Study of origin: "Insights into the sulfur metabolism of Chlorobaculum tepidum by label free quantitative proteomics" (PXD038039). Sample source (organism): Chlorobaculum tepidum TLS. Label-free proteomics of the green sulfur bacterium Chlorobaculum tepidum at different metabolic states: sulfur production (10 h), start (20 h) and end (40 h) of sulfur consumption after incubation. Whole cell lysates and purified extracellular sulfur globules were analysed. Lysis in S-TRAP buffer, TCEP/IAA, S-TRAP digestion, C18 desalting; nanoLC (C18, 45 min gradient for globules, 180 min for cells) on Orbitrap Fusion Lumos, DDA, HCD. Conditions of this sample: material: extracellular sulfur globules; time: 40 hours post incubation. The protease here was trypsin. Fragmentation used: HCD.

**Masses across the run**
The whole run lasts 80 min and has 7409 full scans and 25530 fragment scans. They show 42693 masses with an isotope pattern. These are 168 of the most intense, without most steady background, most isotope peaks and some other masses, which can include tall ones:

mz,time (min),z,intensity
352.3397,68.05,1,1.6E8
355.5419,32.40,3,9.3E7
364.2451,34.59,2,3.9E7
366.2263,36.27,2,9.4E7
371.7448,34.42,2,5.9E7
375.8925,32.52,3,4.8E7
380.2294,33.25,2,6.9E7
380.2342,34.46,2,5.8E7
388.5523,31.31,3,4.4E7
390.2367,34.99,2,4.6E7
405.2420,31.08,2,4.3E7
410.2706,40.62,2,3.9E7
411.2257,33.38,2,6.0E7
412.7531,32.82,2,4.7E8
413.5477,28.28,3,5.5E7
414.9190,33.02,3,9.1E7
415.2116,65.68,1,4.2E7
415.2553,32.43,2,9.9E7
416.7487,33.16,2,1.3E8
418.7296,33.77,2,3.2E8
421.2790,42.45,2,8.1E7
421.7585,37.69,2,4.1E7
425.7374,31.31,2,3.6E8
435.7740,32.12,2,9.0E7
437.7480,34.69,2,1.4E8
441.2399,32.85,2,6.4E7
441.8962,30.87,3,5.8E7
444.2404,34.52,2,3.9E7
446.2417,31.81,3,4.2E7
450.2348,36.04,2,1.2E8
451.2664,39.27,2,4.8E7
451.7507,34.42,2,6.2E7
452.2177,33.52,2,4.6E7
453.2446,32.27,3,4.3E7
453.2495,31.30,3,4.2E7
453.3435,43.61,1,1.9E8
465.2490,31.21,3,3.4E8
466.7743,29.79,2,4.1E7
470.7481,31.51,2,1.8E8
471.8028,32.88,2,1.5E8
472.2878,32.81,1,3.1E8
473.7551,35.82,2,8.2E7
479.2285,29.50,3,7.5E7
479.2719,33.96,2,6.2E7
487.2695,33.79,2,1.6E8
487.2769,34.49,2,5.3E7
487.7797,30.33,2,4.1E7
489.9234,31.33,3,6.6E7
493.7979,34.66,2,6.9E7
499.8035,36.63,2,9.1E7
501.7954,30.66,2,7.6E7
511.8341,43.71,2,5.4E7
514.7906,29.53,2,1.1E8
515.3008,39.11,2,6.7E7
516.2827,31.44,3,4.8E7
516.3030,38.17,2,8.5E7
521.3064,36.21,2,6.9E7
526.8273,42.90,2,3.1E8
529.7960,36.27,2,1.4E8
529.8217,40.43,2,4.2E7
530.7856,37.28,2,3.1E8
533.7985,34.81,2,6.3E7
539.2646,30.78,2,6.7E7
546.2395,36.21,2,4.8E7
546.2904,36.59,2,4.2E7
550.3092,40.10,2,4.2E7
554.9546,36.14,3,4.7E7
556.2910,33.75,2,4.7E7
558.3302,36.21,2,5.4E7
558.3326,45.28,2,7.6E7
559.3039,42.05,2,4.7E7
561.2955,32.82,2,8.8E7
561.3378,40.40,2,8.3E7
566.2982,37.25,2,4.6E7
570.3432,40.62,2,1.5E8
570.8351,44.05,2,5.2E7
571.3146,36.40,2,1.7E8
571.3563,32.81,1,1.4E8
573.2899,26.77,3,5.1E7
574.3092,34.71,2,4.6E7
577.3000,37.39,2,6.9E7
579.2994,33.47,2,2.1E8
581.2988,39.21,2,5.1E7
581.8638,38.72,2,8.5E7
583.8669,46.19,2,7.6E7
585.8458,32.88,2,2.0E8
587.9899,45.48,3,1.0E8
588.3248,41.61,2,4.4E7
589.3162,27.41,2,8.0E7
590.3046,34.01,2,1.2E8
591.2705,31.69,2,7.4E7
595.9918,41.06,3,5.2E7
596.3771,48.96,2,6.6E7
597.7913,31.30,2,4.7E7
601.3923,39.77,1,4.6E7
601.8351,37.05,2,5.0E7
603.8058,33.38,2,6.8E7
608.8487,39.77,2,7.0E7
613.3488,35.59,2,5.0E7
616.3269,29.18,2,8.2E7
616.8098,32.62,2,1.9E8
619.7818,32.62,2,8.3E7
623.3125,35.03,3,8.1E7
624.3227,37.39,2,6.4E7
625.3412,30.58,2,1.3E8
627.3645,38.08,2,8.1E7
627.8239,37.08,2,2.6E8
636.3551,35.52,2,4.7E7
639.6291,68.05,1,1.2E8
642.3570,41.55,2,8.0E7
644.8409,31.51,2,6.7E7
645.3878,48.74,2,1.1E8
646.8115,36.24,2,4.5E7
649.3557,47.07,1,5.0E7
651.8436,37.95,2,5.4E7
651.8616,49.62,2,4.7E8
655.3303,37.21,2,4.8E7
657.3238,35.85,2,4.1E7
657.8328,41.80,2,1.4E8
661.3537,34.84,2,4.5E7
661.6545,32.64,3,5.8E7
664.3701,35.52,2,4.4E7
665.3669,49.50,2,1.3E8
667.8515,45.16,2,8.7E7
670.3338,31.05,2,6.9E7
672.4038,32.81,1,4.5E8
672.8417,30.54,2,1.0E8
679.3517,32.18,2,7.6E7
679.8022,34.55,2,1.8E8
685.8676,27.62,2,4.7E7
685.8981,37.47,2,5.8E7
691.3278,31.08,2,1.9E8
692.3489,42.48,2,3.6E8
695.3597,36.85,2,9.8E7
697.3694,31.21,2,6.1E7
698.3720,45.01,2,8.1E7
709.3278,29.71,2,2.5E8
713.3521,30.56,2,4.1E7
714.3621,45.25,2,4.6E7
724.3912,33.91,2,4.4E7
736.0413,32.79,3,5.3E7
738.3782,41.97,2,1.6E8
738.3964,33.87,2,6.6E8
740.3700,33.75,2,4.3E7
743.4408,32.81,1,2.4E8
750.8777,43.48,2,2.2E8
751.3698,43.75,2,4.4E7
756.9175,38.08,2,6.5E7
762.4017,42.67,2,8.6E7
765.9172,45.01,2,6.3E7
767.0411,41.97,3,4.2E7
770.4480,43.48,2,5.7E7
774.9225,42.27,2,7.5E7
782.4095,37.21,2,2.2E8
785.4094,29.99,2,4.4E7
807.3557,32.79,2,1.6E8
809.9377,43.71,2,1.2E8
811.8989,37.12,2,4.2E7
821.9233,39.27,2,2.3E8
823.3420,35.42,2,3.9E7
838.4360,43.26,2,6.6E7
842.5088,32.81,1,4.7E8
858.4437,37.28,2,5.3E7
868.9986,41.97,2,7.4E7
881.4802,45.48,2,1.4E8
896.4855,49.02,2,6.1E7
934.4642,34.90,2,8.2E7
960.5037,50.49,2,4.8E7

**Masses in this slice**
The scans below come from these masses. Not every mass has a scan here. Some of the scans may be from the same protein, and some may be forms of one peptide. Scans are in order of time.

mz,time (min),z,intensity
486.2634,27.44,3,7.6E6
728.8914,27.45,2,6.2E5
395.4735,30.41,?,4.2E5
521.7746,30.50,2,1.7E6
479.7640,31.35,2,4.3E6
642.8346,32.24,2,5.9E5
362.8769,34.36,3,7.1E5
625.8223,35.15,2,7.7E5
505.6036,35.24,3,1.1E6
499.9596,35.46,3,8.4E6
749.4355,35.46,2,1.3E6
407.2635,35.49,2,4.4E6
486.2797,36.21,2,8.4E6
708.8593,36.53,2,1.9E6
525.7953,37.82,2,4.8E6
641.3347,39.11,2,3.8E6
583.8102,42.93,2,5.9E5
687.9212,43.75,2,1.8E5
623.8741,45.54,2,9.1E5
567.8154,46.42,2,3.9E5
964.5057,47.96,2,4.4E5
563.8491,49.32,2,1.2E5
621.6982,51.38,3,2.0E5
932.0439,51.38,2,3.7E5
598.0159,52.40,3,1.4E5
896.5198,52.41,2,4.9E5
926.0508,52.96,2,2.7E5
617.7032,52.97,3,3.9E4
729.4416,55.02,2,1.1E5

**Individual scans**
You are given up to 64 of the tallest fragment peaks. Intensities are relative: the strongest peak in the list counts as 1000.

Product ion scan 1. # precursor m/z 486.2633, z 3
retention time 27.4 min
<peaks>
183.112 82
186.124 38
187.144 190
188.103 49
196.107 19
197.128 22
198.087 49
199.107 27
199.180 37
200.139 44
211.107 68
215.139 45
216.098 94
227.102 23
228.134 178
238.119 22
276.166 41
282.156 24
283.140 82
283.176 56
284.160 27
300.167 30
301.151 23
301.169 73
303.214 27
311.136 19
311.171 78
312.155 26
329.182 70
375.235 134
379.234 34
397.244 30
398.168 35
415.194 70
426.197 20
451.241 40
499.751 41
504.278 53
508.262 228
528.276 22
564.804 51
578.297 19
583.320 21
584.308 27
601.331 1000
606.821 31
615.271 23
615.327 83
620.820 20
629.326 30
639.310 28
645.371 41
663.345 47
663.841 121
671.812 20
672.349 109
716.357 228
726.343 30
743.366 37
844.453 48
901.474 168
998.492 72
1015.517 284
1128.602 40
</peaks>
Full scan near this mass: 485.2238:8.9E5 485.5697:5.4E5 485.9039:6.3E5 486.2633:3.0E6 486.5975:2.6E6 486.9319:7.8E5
Assignment: INTINGKDPEVTR - 99%
Assigned peaks:
y2 276.166
y3 375.235
y4 504.278
y5 601.331
y5^2+ 301.169
y6 716.357
y7 844.453
y8 901.474
y8^2+ 451.241
y9 1015.517
y9^2+ 508.262
y10 1128.602
y10^2+ 564.804
y11^2+ 615.327
y12^2+ 672.349
b2 228.134
b3 329.182
y5-18 583.320
y5-17 584.308
y9-17 998.492
y9-17^2+ 499.751
y12-18^2+ 663.345
y12-17^2+ 663.841
b2-17 211.107
b3-18 311.171
b3-17 312.155
a2 200.139
int(GK) 186.124
int(TI-28) 187.144
int(NT-28) 188.103
int(TI-18) 197.128
int(NT-18) 198.087
int(PE-28) 199.107
int(TI) 215.139
int(NT) 216.098
int(PE) 227.102
int(NGK) 300.167
int(GKD) 301.151
int(NGKD) 415.194

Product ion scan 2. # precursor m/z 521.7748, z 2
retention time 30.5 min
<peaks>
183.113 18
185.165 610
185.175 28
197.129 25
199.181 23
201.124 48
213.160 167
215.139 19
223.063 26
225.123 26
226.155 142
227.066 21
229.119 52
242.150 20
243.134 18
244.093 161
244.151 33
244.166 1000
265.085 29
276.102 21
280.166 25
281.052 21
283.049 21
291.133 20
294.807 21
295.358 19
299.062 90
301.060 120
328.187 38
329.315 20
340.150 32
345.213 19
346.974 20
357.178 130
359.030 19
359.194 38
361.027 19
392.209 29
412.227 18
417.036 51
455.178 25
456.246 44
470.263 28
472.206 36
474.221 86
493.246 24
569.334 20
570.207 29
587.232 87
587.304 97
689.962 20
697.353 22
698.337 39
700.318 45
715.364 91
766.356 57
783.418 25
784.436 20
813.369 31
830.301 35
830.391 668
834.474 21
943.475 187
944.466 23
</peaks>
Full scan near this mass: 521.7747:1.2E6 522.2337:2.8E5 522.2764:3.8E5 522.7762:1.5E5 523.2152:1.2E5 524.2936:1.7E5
Assignment: VLDQIDDPK - 99%
Assigned peaks:
y2 244.166
y3 359.194
y4 474.221
y5 587.304
y6 715.364
y7 830.391
y8 943.475
b2 213.160
b3 328.187
b4 456.246
b5 569.334
y2-18 226.155
y6-18 697.353
y6-17 698.337
y7-17 813.369
a2 185.165
int(LD-28) 201.124
int(LD) 229.119
int(QI) 242.150
int(DQ) 244.093
int(LDQ) 357.178
int(LDQI) 470.263
int(DQID) 472.206

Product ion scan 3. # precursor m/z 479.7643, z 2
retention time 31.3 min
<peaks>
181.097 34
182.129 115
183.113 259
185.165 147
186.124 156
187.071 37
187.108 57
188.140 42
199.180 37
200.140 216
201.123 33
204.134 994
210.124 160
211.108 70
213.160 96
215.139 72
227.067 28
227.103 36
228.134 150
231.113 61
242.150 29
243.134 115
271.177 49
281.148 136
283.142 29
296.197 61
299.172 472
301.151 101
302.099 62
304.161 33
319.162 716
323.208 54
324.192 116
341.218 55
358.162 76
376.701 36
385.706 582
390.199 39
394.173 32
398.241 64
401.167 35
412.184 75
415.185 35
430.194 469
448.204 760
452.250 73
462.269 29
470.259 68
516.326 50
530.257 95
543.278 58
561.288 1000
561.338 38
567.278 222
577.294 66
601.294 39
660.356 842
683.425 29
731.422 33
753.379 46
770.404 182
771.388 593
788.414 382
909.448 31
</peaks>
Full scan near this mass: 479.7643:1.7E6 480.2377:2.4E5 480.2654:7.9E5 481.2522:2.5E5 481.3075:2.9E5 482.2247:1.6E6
Assignment: GIQVIEDGK - 99%
Assigned peaks:
y2 204.134
y3 319.162
y4 448.204
y5 561.288
y5^2+ 281.148
y6 660.356
y7 788.414
b3 299.172
b4 398.241
y2-18 186.124
y2-17 187.108
y3-18 301.151
y4-18 430.194
y5-18 543.278
y7-18 770.404
y7-17 771.388
y7-18^2+ 385.706
a3 271.177
int(VI-28) 185.165
int(QV-28) 200.140
int(VI) 213.160
int(IE-28) 215.139
int(QV) 228.134
int(IQ) 242.150
int(IE) 243.134
int(EDG) 302.099
int(IQV) 341.218
int(IED) 358.162
int(IEDG) 415.185
int(QVIE) 470.259

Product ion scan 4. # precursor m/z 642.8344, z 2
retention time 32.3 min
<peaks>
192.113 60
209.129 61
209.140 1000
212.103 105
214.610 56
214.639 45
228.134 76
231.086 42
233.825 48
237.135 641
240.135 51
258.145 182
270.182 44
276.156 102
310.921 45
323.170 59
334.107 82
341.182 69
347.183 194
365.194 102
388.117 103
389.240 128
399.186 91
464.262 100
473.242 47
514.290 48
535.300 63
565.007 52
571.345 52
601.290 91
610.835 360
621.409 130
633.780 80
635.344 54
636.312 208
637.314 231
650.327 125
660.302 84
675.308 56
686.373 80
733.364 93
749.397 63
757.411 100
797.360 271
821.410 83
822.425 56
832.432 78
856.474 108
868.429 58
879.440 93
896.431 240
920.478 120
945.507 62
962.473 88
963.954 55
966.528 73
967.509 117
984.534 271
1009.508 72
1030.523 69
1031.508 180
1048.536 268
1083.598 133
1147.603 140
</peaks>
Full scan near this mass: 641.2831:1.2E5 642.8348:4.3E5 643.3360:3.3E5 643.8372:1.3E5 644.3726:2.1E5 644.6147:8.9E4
Assignment: HVQVADM(+15.99)VLEK - 99%
Assigned peaks:
y2 276.156
y3 389.240
y5 635.344
y7 821.410
y8 920.478
y9 1048.536
y10 1147.603
b2 237.135
b3 365.194
b4 464.262
b5 535.300
b6 650.327
b7 797.360
b7^2+ 399.186
b8 896.431
b9 1009.508
y2-18 258.145
y5-64 571.345
y6-64 686.373
y7-64 757.411
y8-64 856.474
y9-64 984.534
y9-18 1030.523
y9-17 1031.508
b3-18 347.183
b7-64 733.364
b8-64 832.432
a2 209.140
parent-64^2+ 610.835
int(VQ) 228.134
int(ADM(+15.99)) 334.107

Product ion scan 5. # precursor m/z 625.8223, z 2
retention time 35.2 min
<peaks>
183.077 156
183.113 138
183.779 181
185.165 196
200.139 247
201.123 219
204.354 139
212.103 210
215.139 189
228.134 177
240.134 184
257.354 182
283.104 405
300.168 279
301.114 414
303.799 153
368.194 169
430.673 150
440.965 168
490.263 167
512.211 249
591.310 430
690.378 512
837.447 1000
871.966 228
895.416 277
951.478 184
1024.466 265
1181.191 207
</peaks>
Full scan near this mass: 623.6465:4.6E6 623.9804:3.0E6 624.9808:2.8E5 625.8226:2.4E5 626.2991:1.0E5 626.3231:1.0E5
Assignment: EGNIFVTATGNK - 90%
Assigned peaks:
y5 490.263
y6 591.310
y7 690.378
y8 837.447
b3 301.114
y3-18 300.168
b3-18 283.104

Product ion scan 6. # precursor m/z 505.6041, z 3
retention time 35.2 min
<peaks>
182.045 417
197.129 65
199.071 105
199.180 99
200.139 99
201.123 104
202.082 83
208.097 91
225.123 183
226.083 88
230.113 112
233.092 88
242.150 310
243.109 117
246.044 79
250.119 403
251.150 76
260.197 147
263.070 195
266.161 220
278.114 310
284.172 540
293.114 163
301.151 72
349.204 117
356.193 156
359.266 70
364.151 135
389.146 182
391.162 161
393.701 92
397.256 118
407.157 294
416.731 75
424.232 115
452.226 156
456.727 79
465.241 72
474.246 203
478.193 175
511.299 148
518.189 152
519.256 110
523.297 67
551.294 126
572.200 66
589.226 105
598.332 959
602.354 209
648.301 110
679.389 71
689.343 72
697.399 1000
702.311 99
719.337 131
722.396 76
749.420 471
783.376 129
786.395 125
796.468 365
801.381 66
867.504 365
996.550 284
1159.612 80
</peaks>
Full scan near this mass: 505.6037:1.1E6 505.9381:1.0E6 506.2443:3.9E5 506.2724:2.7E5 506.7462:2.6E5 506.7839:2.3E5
Assignment: LQNYEAVVSNLHK - 99%
Assigned peaks:
y2 284.172
y3 397.256
y4 511.299
y5 598.332
y6 697.399
y6^2+ 349.204
y7 796.468
y8 867.504
y9 996.550
y10 1159.612
b2 242.150
b3 356.193
b4 519.256
b5 648.301
b6 719.337
y2-18 266.161
y6-18 679.389
b2-17 225.123
b6-17 702.311
b7-17 801.381
int(SN) 202.082
int(QN) 243.109
int(NY-28) 250.119
int(LH) 251.150
int(NY) 278.114
int(YE) 293.114
int(VSN) 301.151
int(YEA) 364.151
int(NYE-18) 389.146
int(NYE) 407.157
int(SNLH) 452.226
int(NYEA) 478.193

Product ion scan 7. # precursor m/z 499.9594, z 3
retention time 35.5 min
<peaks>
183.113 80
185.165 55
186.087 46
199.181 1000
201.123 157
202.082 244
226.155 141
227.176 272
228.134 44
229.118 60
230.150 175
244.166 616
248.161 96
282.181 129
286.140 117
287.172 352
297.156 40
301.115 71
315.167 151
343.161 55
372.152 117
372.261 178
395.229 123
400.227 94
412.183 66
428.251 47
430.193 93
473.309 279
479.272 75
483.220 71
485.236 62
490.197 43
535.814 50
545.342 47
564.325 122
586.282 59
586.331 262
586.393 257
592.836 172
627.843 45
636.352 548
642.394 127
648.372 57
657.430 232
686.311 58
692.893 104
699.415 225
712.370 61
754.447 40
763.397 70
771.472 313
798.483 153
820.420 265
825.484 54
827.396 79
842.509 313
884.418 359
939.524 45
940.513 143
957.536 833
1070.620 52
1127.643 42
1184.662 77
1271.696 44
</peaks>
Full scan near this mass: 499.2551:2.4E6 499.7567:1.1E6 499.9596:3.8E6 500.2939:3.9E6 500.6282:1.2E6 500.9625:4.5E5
Assignment: ILSGGIDANALTKPK - 99%
Assigned peaks:
y2 244.166
y3 372.261
y4 473.309
y5 586.393
y6 657.430
y7 771.472
y8 842.509
y9 957.536
y9^2+ 479.272
y10 1070.620
y10^2+ 535.814
y11 1127.643
y11^2+ 564.325
y12 1184.662
y12^2+ 592.836
y13 1271.696
y13^2+ 636.352
y14^2+ 692.893
b2 227.176
b5 428.251
y2-18 226.155
y7-17 754.447
y8-17 825.484
y9-18 939.524
y9-17 940.513
y13-17^2+ 627.843
a2 199.181
int(LS-18) 183.113
int(AN) 186.087
int(LS) 201.123
int(SGG) 202.082
int(GGI) 228.134
int(ID) 229.118
int(TK) 230.150
int(GID) 286.140
int(DAN) 301.115
int(LSGG) 315.167
int(GGID) 343.161
int(DANA) 372.152

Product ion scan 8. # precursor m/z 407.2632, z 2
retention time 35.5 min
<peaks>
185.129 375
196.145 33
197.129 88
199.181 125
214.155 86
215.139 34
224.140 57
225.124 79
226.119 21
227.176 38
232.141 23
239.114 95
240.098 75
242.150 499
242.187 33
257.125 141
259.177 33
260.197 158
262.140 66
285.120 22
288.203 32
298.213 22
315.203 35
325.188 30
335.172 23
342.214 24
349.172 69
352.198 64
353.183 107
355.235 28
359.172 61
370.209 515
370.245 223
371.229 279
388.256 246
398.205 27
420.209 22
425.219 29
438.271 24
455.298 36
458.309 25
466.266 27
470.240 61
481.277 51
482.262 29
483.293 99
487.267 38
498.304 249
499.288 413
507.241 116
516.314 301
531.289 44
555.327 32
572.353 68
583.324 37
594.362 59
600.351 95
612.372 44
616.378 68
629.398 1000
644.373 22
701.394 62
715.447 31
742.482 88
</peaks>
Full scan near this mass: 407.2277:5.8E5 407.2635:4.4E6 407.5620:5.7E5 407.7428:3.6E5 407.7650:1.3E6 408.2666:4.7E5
Assignment: ALLQQLK - 99%
Assigned peaks:
y2 260.197
y3 388.256
y4 516.314
y5 629.398
y5^2+ 315.203
y6 742.482
b2 185.129
b3 298.213
y2-18 242.187
y3-18 370.245
y3-17 371.229
y4-18 498.304
y4-17 499.288
y5-17 612.372
int(LL-28) 199.181
int(LQ-28) 214.155
int(LL) 227.176
int(LQ) 242.150
int(QQ) 257.125
int(LLQ) 355.235
int(LQQ) 370.209
int(LLQQ) 483.293

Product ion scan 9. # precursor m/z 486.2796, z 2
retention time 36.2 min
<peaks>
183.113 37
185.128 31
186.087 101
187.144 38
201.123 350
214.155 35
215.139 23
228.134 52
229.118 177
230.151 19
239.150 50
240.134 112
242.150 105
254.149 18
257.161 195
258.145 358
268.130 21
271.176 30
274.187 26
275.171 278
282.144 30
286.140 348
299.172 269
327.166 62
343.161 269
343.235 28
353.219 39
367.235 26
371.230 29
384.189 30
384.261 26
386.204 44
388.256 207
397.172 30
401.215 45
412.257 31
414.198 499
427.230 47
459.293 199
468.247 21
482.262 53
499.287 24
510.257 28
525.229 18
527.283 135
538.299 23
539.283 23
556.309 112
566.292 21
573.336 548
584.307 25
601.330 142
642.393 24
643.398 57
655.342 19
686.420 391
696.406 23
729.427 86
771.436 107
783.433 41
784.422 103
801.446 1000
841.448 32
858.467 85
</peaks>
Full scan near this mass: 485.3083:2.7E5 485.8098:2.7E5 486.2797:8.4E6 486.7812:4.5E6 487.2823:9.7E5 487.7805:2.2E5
Assignment: GLDINALQK - 99%
Assigned peaks:
y2 275.171
y3 388.256
y4 459.293
y4^2+ 230.151
y5 573.336
y6 686.420
y7 801.446
b3 286.140
b6 584.307
y2-18 257.161
y3-17 371.230
y5-17 556.309
y7-18 783.433
y7-17 784.422
b3-18 268.130
b6-18 566.292
a3 258.145
int(AL) 185.128
int(NA) 186.087
int(LD-28) 201.123
int(LQ-28) 214.155
int(IN) 228.134
int(LD) 229.118
int(LQ) 242.150
int(INA) 299.172
int(DIN) 343.161
int(INAL) 412.257
int(DINA) 414.198
int(NALQ) 427.230

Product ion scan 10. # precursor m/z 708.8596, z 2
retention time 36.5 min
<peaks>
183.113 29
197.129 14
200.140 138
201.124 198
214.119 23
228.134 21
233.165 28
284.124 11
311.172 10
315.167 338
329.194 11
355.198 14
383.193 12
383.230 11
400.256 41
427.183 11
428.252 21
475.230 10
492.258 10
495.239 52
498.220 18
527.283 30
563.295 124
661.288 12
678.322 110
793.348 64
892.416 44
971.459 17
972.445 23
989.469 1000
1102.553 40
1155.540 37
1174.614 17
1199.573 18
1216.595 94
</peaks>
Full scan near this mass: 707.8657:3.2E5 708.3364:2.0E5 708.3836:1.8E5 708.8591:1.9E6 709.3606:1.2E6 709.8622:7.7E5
Assignment: TVNIPVDDAYGPR - 99%
Assigned peaks:
y3 329.194
y4 492.258
y5 563.295
y6 678.322
y7 793.348
y8 892.416
y9 989.469
y9^2+ 495.239
y10 1102.553
y11 1216.595
b2 201.124
b3 315.167
b4 428.252
y4-17 475.230
y9-18 971.459
y9-17 972.445
y11-17 1199.573
b2-18 183.113
a4 400.256
int(PV) 197.129
int(NI-28) 200.140
int(VN) 214.119
int(NI) 228.134
int(PVDD) 427.183
int(PVDDA) 498.220
int(PVDDAY) 661.288

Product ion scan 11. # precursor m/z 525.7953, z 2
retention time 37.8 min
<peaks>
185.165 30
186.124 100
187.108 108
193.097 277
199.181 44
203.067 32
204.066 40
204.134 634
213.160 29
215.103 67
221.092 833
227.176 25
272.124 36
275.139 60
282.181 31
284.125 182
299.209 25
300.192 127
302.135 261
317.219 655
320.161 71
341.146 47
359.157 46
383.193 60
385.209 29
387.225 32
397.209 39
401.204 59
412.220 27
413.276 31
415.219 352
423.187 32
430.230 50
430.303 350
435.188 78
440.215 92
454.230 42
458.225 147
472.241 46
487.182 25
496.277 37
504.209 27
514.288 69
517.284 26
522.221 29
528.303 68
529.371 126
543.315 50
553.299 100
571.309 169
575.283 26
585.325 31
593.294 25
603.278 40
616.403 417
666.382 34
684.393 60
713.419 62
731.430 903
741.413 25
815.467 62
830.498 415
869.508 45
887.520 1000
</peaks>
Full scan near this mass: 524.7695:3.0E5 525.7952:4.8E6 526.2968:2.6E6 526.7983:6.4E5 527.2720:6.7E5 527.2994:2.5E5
Assignment: YGVDSVIIGK - 99%
Assigned peaks:
y2 204.134
y3 317.219
y4 430.303
y5 529.371
y6 616.403
y7 731.430
y8 830.498
y9 887.520
b2 221.092
b3 320.161
b4 435.188
b5 522.221
y2-18 186.124
y2-17 187.108
y3-18 299.209
y3-17 300.192
y4-17 413.276
y7-18 713.419
y9-18 869.508
b5-18 504.209
b6-18 603.278
a2 193.097
parent-17^2+ 517.284
int(VI-28) 185.165
int(II-28) 199.181
int(DS) 203.067
int(VI) 213.160
int(VD) 215.103
int(II) 227.176
int(GVD) 272.124
int(VDS-18) 284.125
int(VDS) 302.135
int(GVDS) 359.157
int(VDSV) 401.204
int(DSVI) 415.219

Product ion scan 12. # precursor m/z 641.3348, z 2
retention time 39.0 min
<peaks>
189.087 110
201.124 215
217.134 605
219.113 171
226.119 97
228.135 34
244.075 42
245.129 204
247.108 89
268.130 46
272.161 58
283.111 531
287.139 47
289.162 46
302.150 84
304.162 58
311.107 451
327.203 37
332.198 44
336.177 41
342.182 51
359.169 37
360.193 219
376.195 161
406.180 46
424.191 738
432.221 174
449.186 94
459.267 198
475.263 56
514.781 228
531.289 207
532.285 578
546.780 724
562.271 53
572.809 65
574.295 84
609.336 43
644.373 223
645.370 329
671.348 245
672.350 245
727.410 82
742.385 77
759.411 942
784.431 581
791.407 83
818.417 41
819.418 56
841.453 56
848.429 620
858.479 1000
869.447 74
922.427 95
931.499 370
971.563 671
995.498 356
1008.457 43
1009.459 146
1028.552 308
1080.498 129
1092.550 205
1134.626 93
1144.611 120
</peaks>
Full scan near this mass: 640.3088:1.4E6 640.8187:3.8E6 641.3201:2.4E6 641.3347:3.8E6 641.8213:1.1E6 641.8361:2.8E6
Assignment: M(+15.99)YLVNLGVSGGR - 99%
Assigned peaks:
y3 289.162
y4 376.195
y5 475.263
y6 532.285
y7 645.370
y8 759.411
y9 858.479
y10 971.563
y11 1134.626
b2 311.107
b3 424.191
y4-17 359.169
y8-17 742.385
y9-17 841.453
b2-64 247.108
b3-64 360.193
b3-18 406.180
a2 283.111
parent-64^2+ 609.336
int(NL) 228.135
int(LVN) 327.203
Probable co-eluting peptide: STPFGM(+15.99)LVQER [z=2] - b2 189.087, y2 304.162, y3 432.221, y4 531.289, y5 644.373, y6 791.407, y7 848.429, y8 995.498, y9 1092.550

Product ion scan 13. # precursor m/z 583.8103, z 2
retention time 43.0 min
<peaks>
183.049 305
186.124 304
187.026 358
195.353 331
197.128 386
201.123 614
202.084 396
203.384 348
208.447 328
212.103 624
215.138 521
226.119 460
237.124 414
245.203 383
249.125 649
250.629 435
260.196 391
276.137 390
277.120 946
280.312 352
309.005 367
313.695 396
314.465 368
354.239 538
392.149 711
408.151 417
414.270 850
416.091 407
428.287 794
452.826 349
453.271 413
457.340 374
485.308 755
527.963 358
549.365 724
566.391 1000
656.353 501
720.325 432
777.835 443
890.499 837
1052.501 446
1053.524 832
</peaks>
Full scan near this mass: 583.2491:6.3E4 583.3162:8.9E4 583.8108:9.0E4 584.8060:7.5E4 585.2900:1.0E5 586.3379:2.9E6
Assignment: IM(+31.99)DIFTPIGK - 40%; something else - 60%
Assigned peaks:
y4 414.270
y8 890.499
y9 1053.524
b2 277.120
b3 392.149
y2-18 186.124
a2 249.125

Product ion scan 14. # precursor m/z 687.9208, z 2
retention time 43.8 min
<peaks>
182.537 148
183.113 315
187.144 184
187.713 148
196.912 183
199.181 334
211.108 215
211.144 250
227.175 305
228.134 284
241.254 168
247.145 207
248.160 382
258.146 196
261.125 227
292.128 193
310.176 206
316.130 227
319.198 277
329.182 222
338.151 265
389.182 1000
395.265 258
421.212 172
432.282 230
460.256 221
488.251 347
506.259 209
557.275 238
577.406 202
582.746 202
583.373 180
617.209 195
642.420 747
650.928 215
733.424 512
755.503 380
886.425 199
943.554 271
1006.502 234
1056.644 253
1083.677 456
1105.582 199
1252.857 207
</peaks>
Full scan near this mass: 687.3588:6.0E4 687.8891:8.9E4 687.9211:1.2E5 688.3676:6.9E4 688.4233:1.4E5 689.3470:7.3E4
Assignment: KYSQLIPILATK - 99%
Assigned peaks:
y2 248.160
y3 319.198
y4 432.282
y6 642.420
y7 755.503
y10 1083.677
b6 733.424
b8 943.554
b9 1056.644
int(SQL) 329.182
int(PILA) 395.265

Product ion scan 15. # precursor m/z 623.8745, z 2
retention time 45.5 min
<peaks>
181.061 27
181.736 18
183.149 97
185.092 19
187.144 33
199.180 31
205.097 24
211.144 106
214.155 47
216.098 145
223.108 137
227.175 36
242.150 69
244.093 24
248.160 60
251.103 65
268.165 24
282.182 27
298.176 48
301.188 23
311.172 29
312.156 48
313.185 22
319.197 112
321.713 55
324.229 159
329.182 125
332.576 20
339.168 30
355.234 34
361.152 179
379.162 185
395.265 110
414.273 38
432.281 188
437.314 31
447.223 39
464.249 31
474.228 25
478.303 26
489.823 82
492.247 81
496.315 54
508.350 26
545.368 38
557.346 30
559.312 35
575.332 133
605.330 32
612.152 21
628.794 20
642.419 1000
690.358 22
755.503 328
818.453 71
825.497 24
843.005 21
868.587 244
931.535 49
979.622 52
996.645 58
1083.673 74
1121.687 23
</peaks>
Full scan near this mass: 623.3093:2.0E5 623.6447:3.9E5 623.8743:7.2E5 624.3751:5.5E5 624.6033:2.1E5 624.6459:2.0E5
Compared with scan 14, the neutral mass is about 128.09 Da lighter. The peaks in common include that scan's y2, y3, y4, y6, y7 and y10. Moved by the same mass: scan 14's b6 to 605.330 (b5 here).
Assignment: YSQLIPILATK - 99%
Assigned peaks:
y2 248.160
y3 319.197
y4 432.281
y5 545.368
y6 642.419
y6^2+ 321.713
y7 755.503
y8 868.587
y9 996.645
y10 1083.673
b2 251.103
b3 379.162
b4 492.247
b5 605.330
y3-18 301.188
y4-18 414.273
y9-17 979.622
y9-18^2+ 489.823
b3-18 361.152
a2 223.108
a4 464.249
int(IP-28) 183.149
int(LI-28) 199.180
int(IP) 211.144
int(QL-28) 214.155
int(SQ) 216.098
int(LI) 227.175
int(QL) 242.150
int(SQL-18) 311.172
int(LIP) 324.229
int(SQL) 329.182
int(QLI) 355.234
int(PILA) 395.265
int(LIPI) 437.314
int(PILAT) 496.315

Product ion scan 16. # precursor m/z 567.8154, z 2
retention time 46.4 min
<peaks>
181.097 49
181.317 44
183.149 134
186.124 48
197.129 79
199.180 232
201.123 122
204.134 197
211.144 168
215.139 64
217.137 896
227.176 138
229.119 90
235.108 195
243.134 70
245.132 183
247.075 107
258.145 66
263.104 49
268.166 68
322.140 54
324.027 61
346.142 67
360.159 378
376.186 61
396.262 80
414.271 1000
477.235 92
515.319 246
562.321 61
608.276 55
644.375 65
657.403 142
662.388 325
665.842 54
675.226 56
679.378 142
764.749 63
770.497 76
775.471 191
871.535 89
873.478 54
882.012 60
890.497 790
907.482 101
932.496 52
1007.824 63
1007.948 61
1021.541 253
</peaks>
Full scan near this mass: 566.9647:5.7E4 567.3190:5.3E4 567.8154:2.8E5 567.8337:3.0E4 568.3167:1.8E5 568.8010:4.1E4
Assignment: IMDIFTPIGK - 99%
Assigned peaks:
y2 204.134
y4 414.271
y5 515.319
y6 662.388
y7 775.471
y8 890.497
y9 1021.541
b2 245.132
b3 360.159
y2-18 186.124
y4-18 396.262
y6-18 644.375
y8-17 873.478
a2 217.137
int(PI-28) 183.149
int(DI-28) 201.123
int(PI) 211.144
int(DI) 229.119
int(MD) 247.075
int(PIG) 268.166
int(DIF) 376.186
int(DIFT) 477.235

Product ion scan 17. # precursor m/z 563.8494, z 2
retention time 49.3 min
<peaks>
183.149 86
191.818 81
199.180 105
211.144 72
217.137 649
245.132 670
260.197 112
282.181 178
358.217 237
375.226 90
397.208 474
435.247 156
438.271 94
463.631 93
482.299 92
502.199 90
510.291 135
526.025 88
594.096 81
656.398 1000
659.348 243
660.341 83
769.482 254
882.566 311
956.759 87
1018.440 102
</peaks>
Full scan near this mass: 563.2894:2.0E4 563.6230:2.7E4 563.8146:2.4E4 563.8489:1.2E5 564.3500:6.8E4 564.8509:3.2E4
Assignment: MLIIPAIDIK - 99%
Assigned peaks:
y2 260.197
y3 375.226
y6 656.398
y7 769.482
y8 882.566
b2 245.132
b3 358.217
a2 217.137
int(IP-28) 183.149
int(IP) 211.144
int(IPA) 282.181
int(PAID) 397.208
int(PAIDI) 510.291

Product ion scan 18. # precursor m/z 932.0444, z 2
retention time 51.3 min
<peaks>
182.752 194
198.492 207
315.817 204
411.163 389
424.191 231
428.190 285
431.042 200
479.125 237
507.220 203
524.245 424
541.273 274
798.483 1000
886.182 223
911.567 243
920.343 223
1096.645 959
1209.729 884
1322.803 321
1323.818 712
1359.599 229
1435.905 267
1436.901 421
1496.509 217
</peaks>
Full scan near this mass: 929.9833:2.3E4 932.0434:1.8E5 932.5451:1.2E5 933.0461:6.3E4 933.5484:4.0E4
Assignment: NGANALLINALPVGLSAVR - 90%
Assigned peaks:
y8 798.483
y9 911.567
y11 1096.645
y12 1209.729
y13 1322.803
y14 1435.905
b5 428.190
b6 541.273
b5-17 411.163
b6-17 524.245
y14 M+1 1436.901

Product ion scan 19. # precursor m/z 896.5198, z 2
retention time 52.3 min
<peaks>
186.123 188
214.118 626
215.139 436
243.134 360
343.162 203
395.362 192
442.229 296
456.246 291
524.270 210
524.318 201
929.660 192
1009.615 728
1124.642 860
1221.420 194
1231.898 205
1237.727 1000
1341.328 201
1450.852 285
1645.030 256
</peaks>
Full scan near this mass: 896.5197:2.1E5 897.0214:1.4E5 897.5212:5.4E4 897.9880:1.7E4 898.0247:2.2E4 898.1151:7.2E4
Assignment: EIVNVLDIPIQVGGGIR - 90%
Assigned peaks:
y10 1009.615
y11 1124.642
y12 1237.727
y14 1450.852
b2 243.134
b4 456.246
a2 215.139
int(VN-28) 186.123
int(VN) 214.118
int(NVLD) 442.229

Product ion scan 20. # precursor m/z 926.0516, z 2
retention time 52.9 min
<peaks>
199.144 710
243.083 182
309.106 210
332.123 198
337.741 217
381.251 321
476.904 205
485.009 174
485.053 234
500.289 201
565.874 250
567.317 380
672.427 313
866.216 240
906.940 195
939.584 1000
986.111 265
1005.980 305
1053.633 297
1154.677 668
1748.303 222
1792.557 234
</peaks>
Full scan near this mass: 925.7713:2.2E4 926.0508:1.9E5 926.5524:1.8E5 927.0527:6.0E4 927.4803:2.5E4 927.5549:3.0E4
Assignment: VVIGSAAVTNPGLIADLLK - 90%
Assigned peaks:
y6 672.427
y9 939.584
y10 1053.633
y11 1154.677
b2 199.144
int(PGLI) 381.251
int(PGLIAD) 567.317

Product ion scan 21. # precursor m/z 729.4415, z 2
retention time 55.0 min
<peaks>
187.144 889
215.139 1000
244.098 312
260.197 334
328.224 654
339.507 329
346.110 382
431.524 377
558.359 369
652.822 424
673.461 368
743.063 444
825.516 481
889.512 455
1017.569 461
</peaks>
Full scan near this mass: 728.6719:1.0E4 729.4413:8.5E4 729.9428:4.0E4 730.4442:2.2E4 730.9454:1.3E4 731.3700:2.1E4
Assignment: TILLQM(+15.99)IANAIIK - 99%
Assigned peaks:
y2 260.197
y5 558.359
y8 889.512
y9 1017.569
b2 215.139
b3 328.224
y8-64 825.516
a2 187.144

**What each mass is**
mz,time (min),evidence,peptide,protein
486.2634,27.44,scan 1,INTINGKDPEVTR,rho
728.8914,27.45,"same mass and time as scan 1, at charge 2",INTINGKDPEVTR,rho
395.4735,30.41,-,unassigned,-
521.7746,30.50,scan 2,VLDQIDDPK,"Carbohydrate kinase, PfkB family (Q8KDR9)"
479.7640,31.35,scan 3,GIQVIEDGK,"Carbohydrate kinase, PfkB family (Q8KDR9)"
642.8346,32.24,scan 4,HVQVADM(+15.99)VLEK,rho
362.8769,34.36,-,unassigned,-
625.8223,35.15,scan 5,EGNIFVTATGNK,ahcY
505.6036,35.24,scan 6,LQNYEAVVSNLHK,bchR
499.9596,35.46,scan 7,ILSGGIDANALTKPK,rho
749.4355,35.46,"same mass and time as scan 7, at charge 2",ILSGGIDANALTKPK,rho
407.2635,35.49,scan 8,ALLQQLK,ahcY
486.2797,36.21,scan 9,GLDINALQK,rho
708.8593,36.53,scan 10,TVNIPVDDAYGPR,Peptidyl-prolyl cis-trans isomerase (Q8KB93)
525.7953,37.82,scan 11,YGVDSVIIGK,hisA
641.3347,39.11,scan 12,M(+15.99)YLVNLGVSGGR,pal
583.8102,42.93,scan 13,IM(+31.99)DIFTPIGK (only a guess),"rho, if the peptide is right"
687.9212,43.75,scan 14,KYSQLIPILATK,bchR
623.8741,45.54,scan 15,YSQLIPILATK,bchR
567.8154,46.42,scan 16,IMDIFTPIGK,rho
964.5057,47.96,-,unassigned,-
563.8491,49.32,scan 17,MLIIPAIDIK,hisA
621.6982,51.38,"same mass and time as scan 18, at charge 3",NGANALLINALPVGLSAVR,CT1772
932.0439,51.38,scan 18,NGANALLINALPVGLSAVR,CT1772
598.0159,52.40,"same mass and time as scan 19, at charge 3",EIVNVLDIPIQVGGGIR,hisA
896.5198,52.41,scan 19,EIVNVLDIPIQVGGGIR,hisA
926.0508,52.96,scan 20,VVIGSAAVTNPGLIADLLK,hisA
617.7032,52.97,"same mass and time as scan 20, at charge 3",VVIGSAAVTNPGLIADLLK,hisA
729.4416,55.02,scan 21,TILLQM(+15.99)IANAIIK,rho

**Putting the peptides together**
- Scans 1, 4, 7, 9, 16 and 21: 6 peptides of Transcription termination factor Rho (rho, Q8KFQ8). These scans cover residues 9-17, 130-142, 172-181, 196-208, 250-260 and 295-309 of its 429 residues. Scan 13 may belong here too.
- Scans 2 and 3: 2 peptides of Carbohydrate kinase, PfkB family (CT0976, Q8KDR9). These scans cover residues 71-79 and 134-142 of its 304 residues.
- Scans 5 and 8: 2 peptides of Adenosylhomocysteinase (ahcY, Q8KEG8). These scans cover residues 167-173 and 308-319 of its 471 residues.
- Scans 6, 14 and 15: 3 peptides of Bacteriochlorophyllide d C-12(1)-methyltransferase (bchR, Q8KCU0). These scans cover residues 181-192 and 313-325 of its 456 residues.
- Scans 11, 17, 19 and 20: 4 peptides of 1-(5-phosphoribosyl)-5-[(5-phosphoribosylamino)methylideneamino] imidazole-4-carboxamide isomerase (hisA, Q8KF55). These scans cover residues 1-10, 68-84, 100-118 and 215-224 of its 260 residues.